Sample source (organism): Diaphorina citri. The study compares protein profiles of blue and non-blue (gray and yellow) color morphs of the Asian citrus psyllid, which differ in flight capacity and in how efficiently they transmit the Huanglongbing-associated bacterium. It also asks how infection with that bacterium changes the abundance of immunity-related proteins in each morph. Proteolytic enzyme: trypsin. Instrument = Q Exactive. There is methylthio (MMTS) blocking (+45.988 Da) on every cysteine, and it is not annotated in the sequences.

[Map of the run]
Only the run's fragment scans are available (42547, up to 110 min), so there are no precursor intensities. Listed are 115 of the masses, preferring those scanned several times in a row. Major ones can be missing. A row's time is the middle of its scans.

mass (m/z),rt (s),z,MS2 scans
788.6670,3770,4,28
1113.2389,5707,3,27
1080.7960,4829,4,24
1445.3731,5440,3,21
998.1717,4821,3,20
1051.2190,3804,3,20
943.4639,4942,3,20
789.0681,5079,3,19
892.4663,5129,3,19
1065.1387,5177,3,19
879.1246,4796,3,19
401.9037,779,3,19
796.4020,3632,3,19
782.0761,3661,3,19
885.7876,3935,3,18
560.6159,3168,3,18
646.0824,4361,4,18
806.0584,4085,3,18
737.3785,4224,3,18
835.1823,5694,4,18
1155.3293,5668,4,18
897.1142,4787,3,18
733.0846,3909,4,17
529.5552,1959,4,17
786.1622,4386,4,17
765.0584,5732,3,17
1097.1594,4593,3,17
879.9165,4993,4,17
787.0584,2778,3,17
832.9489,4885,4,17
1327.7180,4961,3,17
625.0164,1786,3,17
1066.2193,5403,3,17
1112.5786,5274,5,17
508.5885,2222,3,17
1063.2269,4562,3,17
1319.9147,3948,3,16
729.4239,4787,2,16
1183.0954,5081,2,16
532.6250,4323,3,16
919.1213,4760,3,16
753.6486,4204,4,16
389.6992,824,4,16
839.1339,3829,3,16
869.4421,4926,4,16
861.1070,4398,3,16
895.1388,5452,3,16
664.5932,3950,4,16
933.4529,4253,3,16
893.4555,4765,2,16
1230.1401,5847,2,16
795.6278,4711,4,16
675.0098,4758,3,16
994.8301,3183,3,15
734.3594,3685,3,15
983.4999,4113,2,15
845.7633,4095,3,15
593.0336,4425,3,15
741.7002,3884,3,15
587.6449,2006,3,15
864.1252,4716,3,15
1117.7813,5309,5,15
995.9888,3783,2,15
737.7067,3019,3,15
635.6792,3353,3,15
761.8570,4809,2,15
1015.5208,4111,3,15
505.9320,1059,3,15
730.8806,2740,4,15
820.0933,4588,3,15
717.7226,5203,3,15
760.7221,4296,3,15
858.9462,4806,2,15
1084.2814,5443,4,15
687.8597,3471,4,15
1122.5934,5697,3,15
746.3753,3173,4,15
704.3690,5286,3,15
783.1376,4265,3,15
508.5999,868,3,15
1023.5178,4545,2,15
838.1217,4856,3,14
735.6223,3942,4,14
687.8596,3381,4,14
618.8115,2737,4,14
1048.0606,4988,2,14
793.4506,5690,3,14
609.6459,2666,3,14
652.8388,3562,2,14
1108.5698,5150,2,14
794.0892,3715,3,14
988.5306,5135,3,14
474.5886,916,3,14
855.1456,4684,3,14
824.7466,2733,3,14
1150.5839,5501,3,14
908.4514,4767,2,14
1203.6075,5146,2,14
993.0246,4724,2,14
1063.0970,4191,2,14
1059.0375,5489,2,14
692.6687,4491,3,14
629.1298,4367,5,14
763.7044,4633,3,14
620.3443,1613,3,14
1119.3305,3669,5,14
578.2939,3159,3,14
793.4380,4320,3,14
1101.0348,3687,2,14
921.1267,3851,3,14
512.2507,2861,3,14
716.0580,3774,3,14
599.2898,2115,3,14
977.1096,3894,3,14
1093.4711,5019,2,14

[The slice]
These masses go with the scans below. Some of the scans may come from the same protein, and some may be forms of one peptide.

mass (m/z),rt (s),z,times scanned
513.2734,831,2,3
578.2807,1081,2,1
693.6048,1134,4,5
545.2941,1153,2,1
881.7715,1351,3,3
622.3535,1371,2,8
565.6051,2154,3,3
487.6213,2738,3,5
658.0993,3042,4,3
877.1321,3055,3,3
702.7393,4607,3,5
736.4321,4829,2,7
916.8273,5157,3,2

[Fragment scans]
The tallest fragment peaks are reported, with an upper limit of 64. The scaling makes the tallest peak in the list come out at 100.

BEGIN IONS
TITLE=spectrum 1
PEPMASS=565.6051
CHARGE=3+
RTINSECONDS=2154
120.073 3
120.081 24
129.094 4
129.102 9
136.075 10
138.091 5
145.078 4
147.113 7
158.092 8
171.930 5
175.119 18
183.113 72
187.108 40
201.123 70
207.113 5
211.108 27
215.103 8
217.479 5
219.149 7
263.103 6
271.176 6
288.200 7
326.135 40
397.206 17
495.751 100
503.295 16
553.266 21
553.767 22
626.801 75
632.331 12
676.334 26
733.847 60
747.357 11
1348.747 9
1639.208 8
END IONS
Rank 1: EVDVFDSRDETNLR 0.99
Peak labels: imm. F = 120.08 | y1-NH3 = 158.09 | y1 = 175.12 | internal VD-CO = 187.11 | a2 = 201.12 | b2-H2O = 211.11 | internal VD = 215.10 | internal FD = 263.10 | y2-NH3 = 271.18 | y2 = 288.20 | b3-H2O = 326.14 | y8²⁺ = 495.75 | y4 = 503.30 | y9²⁺ = 553.27 | y9²⁺ isotope = 553.77 | y10²⁺ = 626.80 | y5 = 632.33 | y11²⁺ = 676.33 | y12²⁺ = 733.85 | y6 = 747.36

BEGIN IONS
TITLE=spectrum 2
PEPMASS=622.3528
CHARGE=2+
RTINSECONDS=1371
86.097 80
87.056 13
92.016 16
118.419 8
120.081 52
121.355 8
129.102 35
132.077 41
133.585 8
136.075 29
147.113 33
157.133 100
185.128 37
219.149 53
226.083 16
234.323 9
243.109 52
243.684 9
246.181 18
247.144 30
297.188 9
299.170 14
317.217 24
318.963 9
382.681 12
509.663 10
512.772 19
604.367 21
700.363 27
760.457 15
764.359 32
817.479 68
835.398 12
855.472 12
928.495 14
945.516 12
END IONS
Rank 1: AINQGGVTSVAVK 0.99
Peak labels: imm. L/I = 86.10 | imm. N = 87.06 | y1-H2O = 129.10 | y1 = 147.11 | a2 = 157.13 | b2 = 185.13 | internal NQ = 243.11 | y2 = 246.18 | b3 = 299.17 | y3 = 317.22 | y6 = 604.37 | y8 = 760.46 | y9 = 817.48

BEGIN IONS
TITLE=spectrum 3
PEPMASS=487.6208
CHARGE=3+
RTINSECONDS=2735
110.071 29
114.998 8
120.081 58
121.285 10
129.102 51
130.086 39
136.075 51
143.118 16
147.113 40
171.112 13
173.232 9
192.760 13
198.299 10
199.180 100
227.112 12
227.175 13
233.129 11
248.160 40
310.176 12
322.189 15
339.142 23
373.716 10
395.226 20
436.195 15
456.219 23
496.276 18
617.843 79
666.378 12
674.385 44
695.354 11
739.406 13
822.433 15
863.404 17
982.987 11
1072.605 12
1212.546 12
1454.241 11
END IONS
Rank 1: LLSRPDLGITFTK 0.99
Peak labels: imm. F = 120.08 | y1-H2O = 129.10 | y1-NH3 = 130.09 | internal LG-CO = 143.12 | y1 = 147.11 | internal LG = 171.11 | a2 = 199.18 | b2 = 227.18 | y2 = 248.16 | y3 = 395.23 | internal SRPD = 456.22 | y4 = 496.28 | y11²⁺ = 617.84 | y6 = 666.38 | y12²⁺ = 674.39

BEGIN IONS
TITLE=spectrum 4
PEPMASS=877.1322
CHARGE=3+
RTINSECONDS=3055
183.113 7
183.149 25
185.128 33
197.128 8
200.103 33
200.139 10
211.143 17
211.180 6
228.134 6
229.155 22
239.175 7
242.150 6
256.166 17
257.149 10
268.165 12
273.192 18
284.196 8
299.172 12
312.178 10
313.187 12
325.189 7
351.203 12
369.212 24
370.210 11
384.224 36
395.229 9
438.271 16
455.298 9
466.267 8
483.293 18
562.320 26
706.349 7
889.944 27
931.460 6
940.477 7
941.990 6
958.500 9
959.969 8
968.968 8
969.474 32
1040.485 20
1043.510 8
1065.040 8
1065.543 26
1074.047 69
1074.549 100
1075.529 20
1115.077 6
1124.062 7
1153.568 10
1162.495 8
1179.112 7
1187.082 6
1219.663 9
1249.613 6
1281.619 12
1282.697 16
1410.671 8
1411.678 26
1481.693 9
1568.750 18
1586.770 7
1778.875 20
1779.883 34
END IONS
Rank 1: ALAQVPIGTPISAEQLAYEDHIHR 0.99
Peak labels: internal PI-CO = 183.15 | b2 = 185.13 | internal VP = 197.13 | internal AQ = 200.10 | internal QV-CO = 200.14 | internal PI = 211.14 | internal QV = 228.13 | internal QL = 242.15 | b3 = 256.17 | internal PIG = 268.17 | internal AQV = 299.17 | y2 = 312.18 | internal LAQ = 313.19 | internal QVP = 325.19 | internal PIGT = 369.21 | b4 = 384.22 | internal QVPI = 438.27 | a5 = 455.30 | b5-NH3 = 466.27 | b5 = 483.29 | y4 = 562.32 | y15²⁺ = 889.94 | y16-H2O²⁺ = 931.46 | y16²⁺ = 940.48 | y17-H2O²⁺ = 959.97 | y17²⁺ = 968.97 | y8 = 1040.49 | y19-H2O²⁺ = 1065.04 | y19-NH3²⁺ = 1065.54 | y19²⁺ = 1074.05 | y19²⁺ isotope = 1074.55 | y20-NH3²⁺ = 1115.08 | y9 = 1153.57 | y21-NH3²⁺ = 1179.11 | y10 = 1281.62 | y11 = 1410.67 | y12 = 1481.69 | y13 = 1568.75 | y15 = 1778.88 | y15 isotope = 1779.88

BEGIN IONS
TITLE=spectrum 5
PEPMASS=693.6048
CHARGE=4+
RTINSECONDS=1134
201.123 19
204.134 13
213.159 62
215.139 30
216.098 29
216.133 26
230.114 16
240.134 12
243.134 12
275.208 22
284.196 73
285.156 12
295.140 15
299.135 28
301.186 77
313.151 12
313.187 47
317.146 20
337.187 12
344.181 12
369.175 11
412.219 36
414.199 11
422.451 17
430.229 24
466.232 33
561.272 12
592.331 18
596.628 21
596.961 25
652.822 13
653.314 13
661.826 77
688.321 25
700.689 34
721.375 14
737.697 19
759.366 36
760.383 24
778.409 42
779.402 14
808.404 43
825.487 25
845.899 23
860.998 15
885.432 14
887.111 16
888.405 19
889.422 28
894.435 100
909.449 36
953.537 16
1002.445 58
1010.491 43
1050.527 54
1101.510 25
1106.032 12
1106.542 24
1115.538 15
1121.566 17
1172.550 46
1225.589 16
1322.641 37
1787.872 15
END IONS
Rank 1: ISQTIEPSKPPAAEPSQTTSESTEKK 0.99
Peak labels: b2 = 201.12 | internal TI = 215.14 | internal SQ = 216.10 | internal SK = 216.13 | internal QT = 230.11 | internal PAA = 240.13 | internal IE = 243.13 | y2 = 275.21 | internal PSQ-H2O = 295.14 | internal SQT-H2O = 299.14 | a3 = 301.19 | internal PSQ = 313.15 | internal PSK = 313.19 | internal SQT = 317.15 | internal PPAA = 337.19 | internal TIE = 344.18 | internal PAAE = 369.18 | b4-H2O = 412.22 | internal PSQT = 414.20 | b4 = 430.23 | internal PPAAE = 466.23 | y10-NH3²⁺ = 561.27 | y5 = 592.33 | y17³⁺ = 596.63 | y17³⁺ isotope = 596.96 | y12-H2O²⁺ = 652.82 | y12-NH3²⁺ = 653.31 | y12²⁺ = 661.83 | y20³⁺ = 700.69 | y6 = 721.38 | y7 = 808.40 | y17-H2O²⁺ = 885.43 | y17²⁺ = 894.44 | y8 = 909.45 | y9 = 1010.49 | y20²⁺ = 1050.53 | y21-H2O²⁺ = 1106.03 | y21-NH3²⁺ = 1106.54 | y11 = 1225.59 | y12 = 1322.64 | y17 = 1787.87

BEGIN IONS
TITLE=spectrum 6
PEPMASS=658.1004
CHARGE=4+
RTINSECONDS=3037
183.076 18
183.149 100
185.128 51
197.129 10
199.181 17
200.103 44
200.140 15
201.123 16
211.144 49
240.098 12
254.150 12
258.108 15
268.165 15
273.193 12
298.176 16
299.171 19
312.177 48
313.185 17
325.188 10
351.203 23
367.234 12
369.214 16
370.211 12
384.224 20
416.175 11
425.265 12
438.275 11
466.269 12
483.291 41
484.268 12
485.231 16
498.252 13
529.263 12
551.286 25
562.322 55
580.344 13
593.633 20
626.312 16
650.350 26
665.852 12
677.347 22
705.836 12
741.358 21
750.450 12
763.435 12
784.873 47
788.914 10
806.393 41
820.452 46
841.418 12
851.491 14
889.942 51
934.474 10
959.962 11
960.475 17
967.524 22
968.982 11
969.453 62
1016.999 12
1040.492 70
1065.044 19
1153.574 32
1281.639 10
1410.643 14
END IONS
The same neutral mass as scan 4, in a different charge state and at about the same time. Recurring here: that scan's b5, y2, y4, y8, y9, y10, y15²⁺ and y17²⁺.
Rank 1: ALAQVPIGTPISAEQLAYEDHIHR 0.99
Peak labels: internal PI-CO = 183.15 | b2 = 185.13 | internal VP = 197.13 | internal AQ = 200.10 | internal IS = 201.12 | internal PI = 211.14 | internal EQ-H2O = 240.10 | internal EQ = 258.11 | internal PIG = 268.17 | internal PIS = 298.18 | internal AQV = 299.17 | y2 = 312.18 | internal LAQ = 313.19 | internal QVP = 325.19 | internal VPIG = 367.23 | internal PIGT = 369.21 | b4 = 384.22 | internal SAEQ = 416.18 | y3 = 425.27 | b5-NH3 = 466.27 | b5 = 483.29 | y7²⁺ = 485.23 | internal PISAE = 498.25 | y4 = 562.32 | b6 = 580.34 | y15³⁺ = 593.63 | internal PISAEQ = 626.31 | y5 = 677.35 | y11²⁺ = 705.84 | y12²⁺ = 741.36 | b8 = 750.45 | y13²⁺ = 784.87 | y6 = 806.39 | y14²⁺ = 841.42 | b9 = 851.49 | y15²⁺ = 889.94 | y17-H2O²⁺ = 959.96 | y17-NH3²⁺ = 960.48 | y17²⁺ = 968.98 | y7 = 969.45 | y18-NH3²⁺ = 1017.00 | y8 = 1040.49 | y19-H2O²⁺ = 1065.04 | y9 = 1153.57 | y10 = 1281.64

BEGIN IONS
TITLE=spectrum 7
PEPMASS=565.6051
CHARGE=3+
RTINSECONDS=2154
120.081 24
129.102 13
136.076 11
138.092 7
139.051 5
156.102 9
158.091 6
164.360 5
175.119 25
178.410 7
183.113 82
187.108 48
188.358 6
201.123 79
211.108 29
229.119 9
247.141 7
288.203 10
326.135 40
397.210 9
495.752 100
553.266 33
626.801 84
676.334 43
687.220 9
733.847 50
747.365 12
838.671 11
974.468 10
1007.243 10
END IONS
Same precursor as scan 1 and at about the same time. The peaks in common include scan 1's y1, y2, y6, y8²⁺, y9²⁺, y10²⁺, y11²⁺ and y12²⁺.
Rank 1: EVDVFDSRDETNLR 0.99
Peak labels: imm. F = 120.08 | y1-NH3 = 158.09 | y1 = 175.12 | a2 = 201.12 | b2-H2O = 211.11 | b2 = 229.12 | y2 = 288.20 | b3-H2O = 326.14 | y8²⁺ = 495.75 | y9²⁺ = 553.27 | y10²⁺ = 626.80 | y11²⁺ = 676.33 | y12²⁺ = 733.85 | y6 = 747.37

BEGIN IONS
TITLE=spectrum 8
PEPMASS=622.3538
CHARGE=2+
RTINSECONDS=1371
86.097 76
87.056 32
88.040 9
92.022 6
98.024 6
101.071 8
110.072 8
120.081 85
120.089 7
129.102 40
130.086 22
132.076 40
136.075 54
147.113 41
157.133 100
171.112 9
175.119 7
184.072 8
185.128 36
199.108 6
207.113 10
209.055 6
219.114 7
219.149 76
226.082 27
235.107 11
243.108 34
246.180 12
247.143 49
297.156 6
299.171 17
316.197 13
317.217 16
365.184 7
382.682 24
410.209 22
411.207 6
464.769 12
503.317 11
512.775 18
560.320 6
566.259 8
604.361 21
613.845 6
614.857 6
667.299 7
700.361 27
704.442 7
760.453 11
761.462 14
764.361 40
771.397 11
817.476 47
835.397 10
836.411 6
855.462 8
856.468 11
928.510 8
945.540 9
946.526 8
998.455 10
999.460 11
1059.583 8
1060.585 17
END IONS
Same precursor as scan 2 and at about the same time. Recurring here: scan 2's b2, b3, y1, y2, y3, y6, y8 and y9.
Rank 1: AINQGGVTSVAVK 0.99
Peak labels: imm. L/I = 86.10 | imm. N = 87.06 | imm. Q = 101.07 | y1-H2O = 129.10 | y1-NH3 = 130.09 | y1 = 147.11 | a2 = 157.13 | b2 = 185.13 | internal QGG = 243.11 | y2 = 246.18 | b3 = 299.17 | y3 = 317.22 | y5 = 503.32 | y6 = 604.36 | parent-NH3²⁺ = 613.85 | y8 = 760.45 | y9 = 817.48 | y10-NH3 = 928.51 | y10 = 945.54 | y11 = 1059.58

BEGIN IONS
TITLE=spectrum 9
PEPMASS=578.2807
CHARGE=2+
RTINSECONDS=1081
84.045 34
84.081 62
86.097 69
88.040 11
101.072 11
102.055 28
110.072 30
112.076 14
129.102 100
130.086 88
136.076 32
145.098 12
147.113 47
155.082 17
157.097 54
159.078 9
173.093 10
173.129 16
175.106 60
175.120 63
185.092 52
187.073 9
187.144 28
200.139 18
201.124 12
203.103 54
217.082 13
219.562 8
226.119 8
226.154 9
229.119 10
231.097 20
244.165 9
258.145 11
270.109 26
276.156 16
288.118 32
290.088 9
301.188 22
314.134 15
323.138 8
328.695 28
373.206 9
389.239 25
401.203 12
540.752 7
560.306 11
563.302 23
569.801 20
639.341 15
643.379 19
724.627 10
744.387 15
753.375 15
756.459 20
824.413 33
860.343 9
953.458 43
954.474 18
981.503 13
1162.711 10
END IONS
Rank 1: TTEANSYLEK 0.99
Peak labels: imm. E-H2O = 84.05 | imm. K-NH3 = 84.08 | imm. L/I = 86.10 | imm. E = 102.06 | y1-H2O = 129.10 | y1-NH3 = 130.09 | imm. Y = 136.08 | y1 = 147.11 | a2 = 175.11 | b2-H2O = 185.09 | b2 = 203.10 | y2-H2O = 258.15 | y2 = 276.16 | b3-H2O = 314.13 | y3 = 389.24 | y5 = 639.34 | y6 = 753.38 | y7 = 824.41 | y8 = 953.46
Probable second peptide in the scan: ATDLIVDKPGK (2+), giving b2 = 173.09 | b3 = 288.12 | y3 = 301.19 | b4 = 401.20 | y6 = 643.38 | y7 = 756.46

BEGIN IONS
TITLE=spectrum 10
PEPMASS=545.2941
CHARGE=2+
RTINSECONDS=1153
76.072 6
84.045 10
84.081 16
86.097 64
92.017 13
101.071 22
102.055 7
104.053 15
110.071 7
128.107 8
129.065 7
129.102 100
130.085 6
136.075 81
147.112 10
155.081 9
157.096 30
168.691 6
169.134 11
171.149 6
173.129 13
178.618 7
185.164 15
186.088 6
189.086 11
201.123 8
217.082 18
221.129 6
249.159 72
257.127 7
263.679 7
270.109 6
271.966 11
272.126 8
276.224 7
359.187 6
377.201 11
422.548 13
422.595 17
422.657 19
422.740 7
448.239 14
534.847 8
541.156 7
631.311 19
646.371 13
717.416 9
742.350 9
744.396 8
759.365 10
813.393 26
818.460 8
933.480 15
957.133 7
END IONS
Rank 1: GVDTAVVATEK 0.99
Peak labels: imm. E-H2O = 84.05 | imm. K-NH3 = 84.08 | imm. E = 102.06 | a2 = 129.10 | y1-NH3 = 130.09 | y1 = 147.11 | b2 = 157.10 | b3 = 272.13 | y3-H2O = 359.19 | y3 = 377.20 | y4 = 448.24 | y6 = 646.37 | y7 = 717.42 | y8 = 818.46 | y9 = 933.48

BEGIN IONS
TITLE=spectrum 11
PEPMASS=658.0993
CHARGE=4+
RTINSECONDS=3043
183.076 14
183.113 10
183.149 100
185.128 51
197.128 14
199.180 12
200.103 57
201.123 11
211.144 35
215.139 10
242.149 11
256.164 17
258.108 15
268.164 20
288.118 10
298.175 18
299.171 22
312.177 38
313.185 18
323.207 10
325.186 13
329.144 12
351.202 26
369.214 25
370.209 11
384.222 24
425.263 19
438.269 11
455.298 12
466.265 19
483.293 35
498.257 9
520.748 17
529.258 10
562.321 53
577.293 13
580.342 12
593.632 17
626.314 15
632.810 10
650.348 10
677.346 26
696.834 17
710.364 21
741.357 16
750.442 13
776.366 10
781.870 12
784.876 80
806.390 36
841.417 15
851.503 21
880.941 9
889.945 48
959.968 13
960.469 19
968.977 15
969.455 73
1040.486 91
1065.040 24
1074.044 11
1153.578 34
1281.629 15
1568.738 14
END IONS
The same precursor as scan 6 and at about the same time. The peaks in common include scan 6's y9, y10, y12²⁺, y13²⁺, y14²⁺, y15²⁺, y15³⁺ and y17²⁺.
Rank 1: ALAQVPIGTPISAEQLAYEDHIHR 0.99
Peak labels: internal IS-H2O = 183.11 | internal PI-CO = 183.15 | b2 = 185.13 | internal VP = 197.13 | internal AQ = 200.10 | internal IS = 201.12 | internal PI = 211.14 | internal QL = 242.15 | b3 = 256.16 | internal EQ = 258.11 | internal PIG = 268.16 | internal SAE = 288.12 | internal PIS = 298.18 | internal AQV = 299.17 | y2 = 312.18 | internal LAQ = 313.19 | internal QVP = 325.19 | internal AEQ = 329.14 | internal PIGT = 369.21 | b4 = 384.22 | y3 = 425.26 | internal QVPI = 438.27 | a5 = 455.30 | b5-NH3 = 466.27 | b5 = 483.29 | internal PISAE = 498.26 | y8²⁺ = 520.75 | y4 = 562.32 | y9²⁺ = 577.29 | b6 = 580.34 | y15³⁺ = 593.63 | internal PISAEQ = 626.31 | y10-NH3²⁺ = 632.81 | y5 = 677.35 | y11-H2O²⁺ = 696.83 | y12²⁺ = 741.36 | b8 = 750.44 | y13-NH3²⁺ = 776.37 | y13²⁺ = 784.88 | y6 = 806.39 | y14²⁺ = 841.42 | b9 = 851.50 | y15-H2O²⁺ = 880.94 | y15²⁺ = 889.95 | y17-H2O²⁺ = 959.97 | y17-NH3²⁺ = 960.47 | y17²⁺ = 968.98 | y7 = 969.46 | y8 = 1040.49 | y19-H2O²⁺ = 1065.04 | y19²⁺ = 1074.04 | y9 = 1153.58 | y10 = 1281.63 | y13 = 1568.74

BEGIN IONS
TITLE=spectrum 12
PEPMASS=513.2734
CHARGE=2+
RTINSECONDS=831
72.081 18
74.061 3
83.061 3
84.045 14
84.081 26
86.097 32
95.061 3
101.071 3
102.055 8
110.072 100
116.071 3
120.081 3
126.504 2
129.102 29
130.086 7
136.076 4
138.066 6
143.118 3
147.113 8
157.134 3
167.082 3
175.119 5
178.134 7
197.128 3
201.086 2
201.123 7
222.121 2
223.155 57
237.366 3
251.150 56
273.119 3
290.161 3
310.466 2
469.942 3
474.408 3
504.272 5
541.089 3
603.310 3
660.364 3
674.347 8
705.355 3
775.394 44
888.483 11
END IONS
Rank 1: HLTAIAERD 0.98
Peak labels: imm. T = 74.06 | imm. E-H2O = 84.05 | imm. L/I = 86.10 | imm. E = 102.06 | imm. H = 110.07 | internal AE = 201.09 | a2 = 223.16 | b2 = 251.15 | y2-NH3 = 273.12 | parent-H2O²⁺ = 504.27 | y5 = 603.31 | y6 = 674.35 | y7 = 775.39 | y8 = 888.48

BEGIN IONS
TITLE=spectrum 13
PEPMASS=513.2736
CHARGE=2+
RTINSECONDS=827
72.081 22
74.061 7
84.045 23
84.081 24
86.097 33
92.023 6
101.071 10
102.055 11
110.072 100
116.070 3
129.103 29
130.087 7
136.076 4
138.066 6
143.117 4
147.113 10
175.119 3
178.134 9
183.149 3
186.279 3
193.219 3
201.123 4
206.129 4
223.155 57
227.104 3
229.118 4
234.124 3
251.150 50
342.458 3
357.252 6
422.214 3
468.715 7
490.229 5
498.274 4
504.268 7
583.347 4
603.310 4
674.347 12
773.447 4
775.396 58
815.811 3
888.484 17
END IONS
Same precursor as scan 12 and at about the same time. Recurring here: that scan's b2, y5, y6, y7 and y8.
Rank 1: HLTAIAERD 0.99
Peak labels: imm. T = 74.06 | imm. E-H2O = 84.05 | imm. L/I = 86.10 | imm. E = 102.06 | imm. H = 110.07 | a2 = 223.16 | b2 = 251.15 | y4 = 490.23 | parent-H2O²⁺ = 504.27 | y5 = 603.31 | y6 = 674.35 | y7 = 775.40 | y8 = 888.48

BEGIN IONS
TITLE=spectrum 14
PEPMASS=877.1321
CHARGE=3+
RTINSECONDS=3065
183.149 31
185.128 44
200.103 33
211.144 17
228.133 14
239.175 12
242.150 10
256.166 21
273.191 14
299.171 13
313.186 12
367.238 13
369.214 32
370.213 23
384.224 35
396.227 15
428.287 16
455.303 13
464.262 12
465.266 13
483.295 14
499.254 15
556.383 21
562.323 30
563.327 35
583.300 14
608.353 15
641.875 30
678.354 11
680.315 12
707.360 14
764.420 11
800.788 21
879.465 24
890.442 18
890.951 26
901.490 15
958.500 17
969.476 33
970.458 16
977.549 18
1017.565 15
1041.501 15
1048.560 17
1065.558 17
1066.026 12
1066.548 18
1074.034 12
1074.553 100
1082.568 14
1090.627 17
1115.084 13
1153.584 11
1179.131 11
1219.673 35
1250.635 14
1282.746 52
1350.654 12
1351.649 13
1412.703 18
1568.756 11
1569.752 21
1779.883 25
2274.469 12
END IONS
The same precursor as scan 4 and at about the same time. The peaks in common include that scan's b2, b3, b4, b5, y4, y9, y13 and y19²⁺.
Rank 1: ALAQVPIGTPISAEQLAYEDHIHR 0.90
Peak labels: b2 = 185.13 | b3 = 256.17 | b4 = 384.22 | b5 = 483.30 | y4 = 562.32 | b6-NH3 = 563.33 | y19²⁺ = 1074.03 | y20-NH3²⁺ = 1115.08 | y9 = 1153.58 | y13 = 1568.76 | y13 isotope = 1569.75

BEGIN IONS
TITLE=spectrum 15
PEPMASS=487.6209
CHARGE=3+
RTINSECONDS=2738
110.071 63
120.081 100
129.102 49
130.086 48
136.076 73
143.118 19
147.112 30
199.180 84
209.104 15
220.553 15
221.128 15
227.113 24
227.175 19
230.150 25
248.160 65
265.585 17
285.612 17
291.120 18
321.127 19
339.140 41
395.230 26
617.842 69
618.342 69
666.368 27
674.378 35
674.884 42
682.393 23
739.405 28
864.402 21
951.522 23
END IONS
Same precursor as scan 3 and at about the same time. Recurring here: that scan's b2, y1, y2, y3, y11²⁺ and y12²⁺.
Rank 1: LLSRPDLGITFTK 0.99
Peak labels: imm. F = 120.08 | y1-H2O = 129.10 | y1-NH3 = 130.09 | y1 = 147.11 | a2 = 199.18 | b2 = 227.18 | y2-H2O = 230.15 | y2 = 248.16 | y3 = 395.23 | y11²⁺ = 617.84 | y11²⁺ isotope = 618.34 | y12²⁺ = 674.38 | y12²⁺ isotope = 674.88 | b6 = 682.39

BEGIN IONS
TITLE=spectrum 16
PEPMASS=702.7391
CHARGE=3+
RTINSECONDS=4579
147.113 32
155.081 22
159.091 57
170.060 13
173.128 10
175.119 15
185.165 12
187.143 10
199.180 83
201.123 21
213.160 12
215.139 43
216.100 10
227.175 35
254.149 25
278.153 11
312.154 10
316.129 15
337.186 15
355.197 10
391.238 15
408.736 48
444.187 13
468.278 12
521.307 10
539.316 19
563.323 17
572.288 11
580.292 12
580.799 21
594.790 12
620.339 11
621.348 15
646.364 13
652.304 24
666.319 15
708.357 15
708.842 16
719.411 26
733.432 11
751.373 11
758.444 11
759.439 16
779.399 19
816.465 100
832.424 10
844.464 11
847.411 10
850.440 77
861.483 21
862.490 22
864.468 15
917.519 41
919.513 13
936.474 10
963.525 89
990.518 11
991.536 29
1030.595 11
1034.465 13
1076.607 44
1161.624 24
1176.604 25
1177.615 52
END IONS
Rank 1: VNTVHDLAILITPGVTLAMK 0.98
Peak labels: y1 = 147.11 | internal PGV = 254.15 | y2 = 278.15 | internal TPGV = 355.20 | y8²⁺ = 408.74 | internal PGVTL = 468.28 | internal PGVTLA = 539.32 | y5 = 563.32 | b6 = 666.32 | y7 = 719.41 | b7 = 779.40 | y8 = 816.47 | b8-H2O = 832.42 | b8 = 850.44 | y9 = 917.52 | b9 = 963.53 | y10 = 1030.60 | b10 = 1076.61

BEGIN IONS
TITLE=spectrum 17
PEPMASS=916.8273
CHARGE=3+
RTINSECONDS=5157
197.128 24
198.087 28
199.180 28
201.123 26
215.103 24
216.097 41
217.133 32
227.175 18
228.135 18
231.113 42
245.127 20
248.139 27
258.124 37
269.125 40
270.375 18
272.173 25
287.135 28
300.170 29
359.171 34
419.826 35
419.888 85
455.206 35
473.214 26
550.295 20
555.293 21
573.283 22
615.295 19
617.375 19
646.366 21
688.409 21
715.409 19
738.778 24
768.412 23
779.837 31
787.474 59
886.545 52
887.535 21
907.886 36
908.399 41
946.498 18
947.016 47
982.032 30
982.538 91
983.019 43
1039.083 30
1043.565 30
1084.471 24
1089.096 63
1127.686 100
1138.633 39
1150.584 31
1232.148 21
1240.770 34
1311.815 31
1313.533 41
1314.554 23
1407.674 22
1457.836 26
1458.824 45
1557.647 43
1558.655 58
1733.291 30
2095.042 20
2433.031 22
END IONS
Rank 1: GGTAWVTLATNDSYALGALVVANSLKR 0.99
Peak labels: b3-H2O = 198.09 | b3 = 216.10 | b4-H2O = 269.13 | b4 = 287.14 | internal TAW = 359.17 | b5-H2O = 455.21 | b5 = 473.21 | y5 = 617.38 | y6 = 688.41 | y7 = 787.47 | y8 = 886.55 | y19²⁺ = 982.03 | y21²⁺ = 1089.10 | y11 = 1127.69 | y22²⁺ = 1138.63 | y12 = 1240.77 | y13 = 1311.82 | y14-NH3 = 1457.84

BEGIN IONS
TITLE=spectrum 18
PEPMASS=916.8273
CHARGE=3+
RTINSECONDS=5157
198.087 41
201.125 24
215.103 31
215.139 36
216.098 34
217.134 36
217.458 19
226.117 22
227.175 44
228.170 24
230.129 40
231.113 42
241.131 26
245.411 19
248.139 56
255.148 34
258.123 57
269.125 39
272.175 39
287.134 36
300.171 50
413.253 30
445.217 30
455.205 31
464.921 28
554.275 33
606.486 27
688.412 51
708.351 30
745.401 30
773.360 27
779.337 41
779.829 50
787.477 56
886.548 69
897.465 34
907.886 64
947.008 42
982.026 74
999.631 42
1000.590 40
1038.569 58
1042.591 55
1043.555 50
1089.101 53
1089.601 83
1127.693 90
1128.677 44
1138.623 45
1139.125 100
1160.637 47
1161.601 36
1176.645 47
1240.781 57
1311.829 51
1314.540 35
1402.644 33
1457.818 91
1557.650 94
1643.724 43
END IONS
The same precursor as scan 17 and at about the same time. The peaks in common include that scan's y7, y8, y11, y12, y13, y19²⁺, y21²⁺ and y22²⁺.
Rank 1: GGTAWVTLATNDSYALGALVVANSLKR 0.99
Peak labels: b3-H2O = 198.09 | b3 = 216.10 | b4-H2O = 269.13 | b4 = 287.13 | b5-H2O = 455.21 | b6-H2O = 554.28 | y6 = 688.41 | y7 = 787.48 | y8 = 886.55 | y19²⁺ = 982.03 | y9 = 999.63 | y20²⁺ = 1038.57 | y21²⁺ = 1089.10 | y21²⁺ isotope = 1089.60 | y11 = 1127.69 | y22²⁺ = 1138.62 | y22²⁺ isotope = 1139.13 | y12 = 1240.78 | y13 = 1311.83

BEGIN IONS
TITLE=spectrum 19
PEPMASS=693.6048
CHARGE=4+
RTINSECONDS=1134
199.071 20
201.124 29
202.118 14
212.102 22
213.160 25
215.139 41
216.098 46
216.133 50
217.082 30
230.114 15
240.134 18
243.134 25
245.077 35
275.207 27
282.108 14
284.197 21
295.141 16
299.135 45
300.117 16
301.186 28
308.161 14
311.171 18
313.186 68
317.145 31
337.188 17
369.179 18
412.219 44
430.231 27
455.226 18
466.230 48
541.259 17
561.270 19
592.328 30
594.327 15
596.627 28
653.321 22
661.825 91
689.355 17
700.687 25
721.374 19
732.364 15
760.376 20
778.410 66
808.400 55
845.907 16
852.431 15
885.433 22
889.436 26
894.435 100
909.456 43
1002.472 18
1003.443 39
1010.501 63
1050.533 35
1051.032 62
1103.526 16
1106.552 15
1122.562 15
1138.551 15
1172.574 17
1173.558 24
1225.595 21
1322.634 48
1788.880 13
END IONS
Same precursor as scan 5 and at about the same time. The peaks in common include scan 5's y9, y11, y12, y12²⁺, y17²⁺, y17³⁺, y20²⁺ and y20³⁺.
Rank 1: ISQTIEPSKPPAAEPSQTTSESTEKK 0.99
Peak labels: internal SE-H2O = 199.07 | b2 = 201.12 | internal QT-CO = 202.12 | internal QT-H2O = 212.10 | internal TI = 215.14 | internal SQ = 216.10 | internal SK = 216.13 | internal SE = 217.08 | internal QT = 230.11 | internal PAA = 240.13 | internal IE = 243.13 | y2 = 275.21 | internal SQT-H2O = 299.14 | a3 = 301.19 | b3-H2O = 311.17 | internal PSK = 313.19 | internal SQT = 317.15 | internal PPAA = 337.19 | internal PAAE = 369.18 | b4-H2O = 412.22 | b4 = 430.23 | y8²⁺ = 455.23 | internal PPAAE = 466.23 | y10-NH3²⁺ = 561.27 | y5 = 592.33 | y17³⁺ = 596.63 | y12-NH3²⁺ = 653.32 | y12²⁺ = 661.83 | parent-NH3⁴⁺ = 689.36 | y20³⁺ = 700.69 | y6 = 721.37 | y7 = 808.40 | y16²⁺ = 845.91 | y17-H2O²⁺ = 885.43 | y17²⁺ = 894.44 | y8 = 909.46 | y9 = 1010.50 | y20²⁺ = 1050.53 | y20²⁺ isotope = 1051.03 | y21-NH3²⁺ = 1106.55 | y10 = 1138.55 | y11 = 1225.60 | y12 = 1322.63

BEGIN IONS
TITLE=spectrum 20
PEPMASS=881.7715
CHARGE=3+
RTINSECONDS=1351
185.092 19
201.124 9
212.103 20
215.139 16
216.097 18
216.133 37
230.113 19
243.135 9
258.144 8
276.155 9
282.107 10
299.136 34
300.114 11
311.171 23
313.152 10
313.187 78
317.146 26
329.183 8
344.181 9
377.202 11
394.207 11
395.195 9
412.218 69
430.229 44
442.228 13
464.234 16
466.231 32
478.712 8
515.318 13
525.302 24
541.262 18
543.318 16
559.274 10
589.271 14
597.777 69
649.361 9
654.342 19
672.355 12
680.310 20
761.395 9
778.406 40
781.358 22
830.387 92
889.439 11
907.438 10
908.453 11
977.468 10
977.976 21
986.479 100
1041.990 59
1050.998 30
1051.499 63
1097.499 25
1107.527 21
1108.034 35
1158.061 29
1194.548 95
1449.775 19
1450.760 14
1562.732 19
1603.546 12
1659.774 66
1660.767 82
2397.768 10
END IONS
Relative to scan 5, this peptide measures about 128.10 Da lighter. Shared peaks include scan 5's b2 and b4. Moved by the same mass: scan 5's y5 to 464.23 (y4 here), y7 to 680.31 (y6 here), y8 to 781.36 (y7 here), y11 to 1097.50 (y10 here), y12 to 1194.55 (y11 here).
Rank 1: ISQTIEPSKPPAAEPSQTTSESTEK 0.99
Peak labels: internal PS = 185.09 | b2 = 201.12 | internal QT-H2O = 212.10 | internal TI = 215.14 | internal SQ = 216.10 | internal SK = 216.13 | internal QT = 230.11 | internal IE = 243.14 | y2-H2O = 258.14 | y2 = 276.16 | internal SQT-H2O = 299.14 | b3-H2O = 311.17 | internal PSQ = 313.15 | internal PSK = 313.19 | internal SQT = 317.15 | b3 = 329.18 | internal TIE = 344.18 | y3 = 377.20 | b4-H2O = 412.22 | b4 = 430.23 | internal EPSK = 442.23 | y4 = 464.23 | internal PPAAE = 466.23 | a5 = 515.32 | b5-H2O = 525.30 | b5 = 543.32 | y11-NH3²⁺ = 589.27 | y11²⁺ = 597.78 | b6-H2O = 654.34 | b6 = 672.36 | y6 = 680.31 | y7 = 781.36 | y16²⁺ = 830.39 | y19-H2O²⁺ = 977.47 | y19-NH3²⁺ = 977.98 | y19²⁺ = 986.48 | y20-H2O²⁺ = 1041.99 | y20²⁺ = 1051.00 | y20²⁺ isotope = 1051.50 | y10 = 1097.50 | y22²⁺ = 1158.06 | y11 = 1194.55 | b14 = 1449.78 | y15 = 1562.73 | y16 = 1659.77 | y16 isotope = 1660.77

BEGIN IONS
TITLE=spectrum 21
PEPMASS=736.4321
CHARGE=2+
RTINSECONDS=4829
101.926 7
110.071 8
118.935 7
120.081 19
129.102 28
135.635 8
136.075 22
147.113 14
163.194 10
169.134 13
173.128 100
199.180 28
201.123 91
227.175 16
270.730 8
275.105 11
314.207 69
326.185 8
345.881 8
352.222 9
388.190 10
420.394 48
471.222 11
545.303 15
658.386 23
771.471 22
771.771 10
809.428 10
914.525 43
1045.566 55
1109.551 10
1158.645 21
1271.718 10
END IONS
Rank 1: no confident match

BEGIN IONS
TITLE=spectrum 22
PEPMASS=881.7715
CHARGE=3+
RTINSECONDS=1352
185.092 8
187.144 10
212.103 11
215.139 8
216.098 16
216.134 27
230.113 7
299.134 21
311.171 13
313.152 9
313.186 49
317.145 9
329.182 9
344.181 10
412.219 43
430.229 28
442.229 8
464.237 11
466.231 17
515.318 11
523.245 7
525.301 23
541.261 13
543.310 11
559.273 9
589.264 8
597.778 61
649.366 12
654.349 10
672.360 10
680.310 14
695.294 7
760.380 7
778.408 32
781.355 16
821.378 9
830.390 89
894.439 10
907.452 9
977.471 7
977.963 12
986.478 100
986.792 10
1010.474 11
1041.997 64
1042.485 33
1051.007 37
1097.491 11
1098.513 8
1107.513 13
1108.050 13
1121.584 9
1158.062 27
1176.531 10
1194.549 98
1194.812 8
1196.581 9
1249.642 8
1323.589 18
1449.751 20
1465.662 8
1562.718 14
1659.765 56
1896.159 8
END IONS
Same precursor as scan 20 and at about the same time. The peaks in common include that scan's y11, y11²⁺, y15, y16, y16²⁺, y19²⁺, y20²⁺ and y22²⁺.
Rank 1: ISQTIEPSKPPAAEPSQTTSESTEK 0.99
Peak labels: internal PS = 185.09 | internal TI-CO = 187.14 | internal QT-H2O = 212.10 | internal TI = 215.14 | internal SQ = 216.10 | internal SK = 216.13 | internal QT = 230.11 | internal SQT-H2O = 299.13 | b3-H2O = 311.17 | internal PSQ = 313.15 | internal PSK = 313.19 | internal SQT = 317.15 | b3 = 329.18 | internal TIE = 344.18 | b4-H2O = 412.22 | b4 = 430.23 | internal EPSK = 442.23 | y4 = 464.24 | internal PPAAE = 466.23 | a5 = 515.32 | b5-H2O = 525.30 | b5 = 543.31 | y11-NH3²⁺ = 589.26 | y11²⁺ = 597.78 | b6-H2O = 654.35 | b6 = 672.36 | y6 = 680.31 | y7 = 781.36 | y16-H2O²⁺ = 821.38 | y16²⁺ = 830.39 | y17²⁺ = 894.44 | y19-H2O²⁺ = 977.47 | y19-NH3²⁺ = 977.96 | y19²⁺ = 986.48 | y9 = 1010.47 | y20-H2O²⁺ = 1042.00 | y20-NH3²⁺ = 1042.49 | y20²⁺ = 1051.01 | y10 = 1097.49 | y22²⁺ = 1158.06 | y11-H2O = 1176.53 | y11 = 1194.55 | y12 = 1323.59 | b14 = 1449.75 | y14 = 1465.66 | y15 = 1562.72 | y16 = 1659.77

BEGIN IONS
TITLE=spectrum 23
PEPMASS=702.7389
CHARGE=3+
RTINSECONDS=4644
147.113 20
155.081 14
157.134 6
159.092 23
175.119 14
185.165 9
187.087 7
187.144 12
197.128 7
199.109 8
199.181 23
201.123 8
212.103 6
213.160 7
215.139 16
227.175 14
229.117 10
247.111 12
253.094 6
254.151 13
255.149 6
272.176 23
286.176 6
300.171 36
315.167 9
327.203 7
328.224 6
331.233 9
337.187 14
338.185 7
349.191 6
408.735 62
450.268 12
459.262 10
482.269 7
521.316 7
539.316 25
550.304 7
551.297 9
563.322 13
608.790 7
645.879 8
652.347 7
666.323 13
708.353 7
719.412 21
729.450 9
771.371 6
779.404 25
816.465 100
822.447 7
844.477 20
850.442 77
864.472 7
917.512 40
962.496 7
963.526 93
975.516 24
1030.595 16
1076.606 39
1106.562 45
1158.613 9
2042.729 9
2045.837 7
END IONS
The same precursor as scan 16. Shared peaks include scan 16's b10, y1, y5, y7, y8, y8²⁺, y9 and y10.
Rank 1: VNTVHDLAILITPGVTLAMK 0.98
Peak labels: y1 = 147.11 | internal PG = 155.08 | internal IT-CO = 187.14 | internal IT-H2O = 197.13 | internal TP = 199.11 | internal IL-CO = 199.18 | internal TV = 201.12 | internal IT = 215.14 | internal IL = 227.18 | internal DL = 229.12 | internal HD = 253.09 | internal PGV = 254.15 | internal TLA = 286.18 | b3 = 315.17 | internal LIT = 328.22 | internal TVH = 338.19 | y3 = 349.19 | y8²⁺ = 408.74 | y9²⁺ = 459.26 | b9²⁺ = 482.27 | internal PGVTLA = 539.32 | b5 = 551.30 | y5 = 563.32 | b12²⁺ = 645.88 | b6 = 666.32 | y7 = 719.41 | b7 = 779.40 | y8 = 816.47 | a8 = 822.45 | b8 = 850.44 | y9 = 917.51 | b9 = 963.53 | y10 = 1030.60 | b10 = 1076.61
Probable second peptide in the scan: IWMMDIDGLLAK (2+), giving b2 = 300.17 | y3 = 331.23 | y7 = 729.45 | y8 = 844.48 | y9 = 975.52 | y10 = 1106.56

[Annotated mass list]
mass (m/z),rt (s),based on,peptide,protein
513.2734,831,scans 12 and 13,HLTAIAERD,Proteasome subunit alpha type (A0A1S3CZU9)
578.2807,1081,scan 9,TTEANSYLEK,Proteasome subunit alpha type (A0A1S3CZU9)
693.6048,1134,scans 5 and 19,ISQTIEPSKPPAAEPSQTTSESTEKK,glycogenin glucosyltransferase (A0A3Q0JG04)
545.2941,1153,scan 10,GVDTAVVATEK,Proteasome subunit alpha type (A0A1S3CZU9)
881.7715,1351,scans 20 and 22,ISQTIEPSKPPAAEPSQTTSESTEK,glycogenin glucosyltransferase (A0A3Q0JG04)
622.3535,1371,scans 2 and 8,AINQGGVTSVAVK,Proteasome subunit alpha type (A0A1S3CZU9)
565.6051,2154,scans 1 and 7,EVDVFDSRDETNLR,glycogenin glucosyltransferase (A0A3Q0JG04)
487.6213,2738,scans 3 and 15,LLSRPDLGITFTK,glycogenin glucosyltransferase (A0A3Q0JG04)
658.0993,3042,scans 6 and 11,ALAQVPIGTPISAEQLAYEDHIHR,glycogenin glucosyltransferase (A0A3Q0JG04)
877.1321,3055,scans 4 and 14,ALAQVPIGTPISAEQLAYEDHIHR,glycogenin glucosyltransferase (A0A3Q0JG04)
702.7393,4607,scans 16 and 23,VNTVHDLAILITPGVTLAMK,glycogenin glucosyltransferase (A0A3Q0JG04)
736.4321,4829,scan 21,not assigned,-
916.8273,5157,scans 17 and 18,GGTAWVTLATNDSYALGALVVANSLKR,glycogenin glucosyltransferase (A0A3Q0JG04)

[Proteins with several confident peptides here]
- Scans 1, 3, 4, 5, 6, 7, 11, 14, 15, 16, 17, 18, 19, 20, 22 and 23: 7 peptides of glycogenin glucosyltransferase (LOC103518349, A0A3Q0JG04). These scans cover residues 2-48, 60-86, 324-347 and 370-395 of its 1236 residues.
- Scans 2, 8, 9, 10, 12 and 13: 4 peptides of Proteasome subunit alpha type (LOC103508369, A0A1S3CZU9). These scans cover residues 31-54, 172-181 and 238-246 of its 246 residues.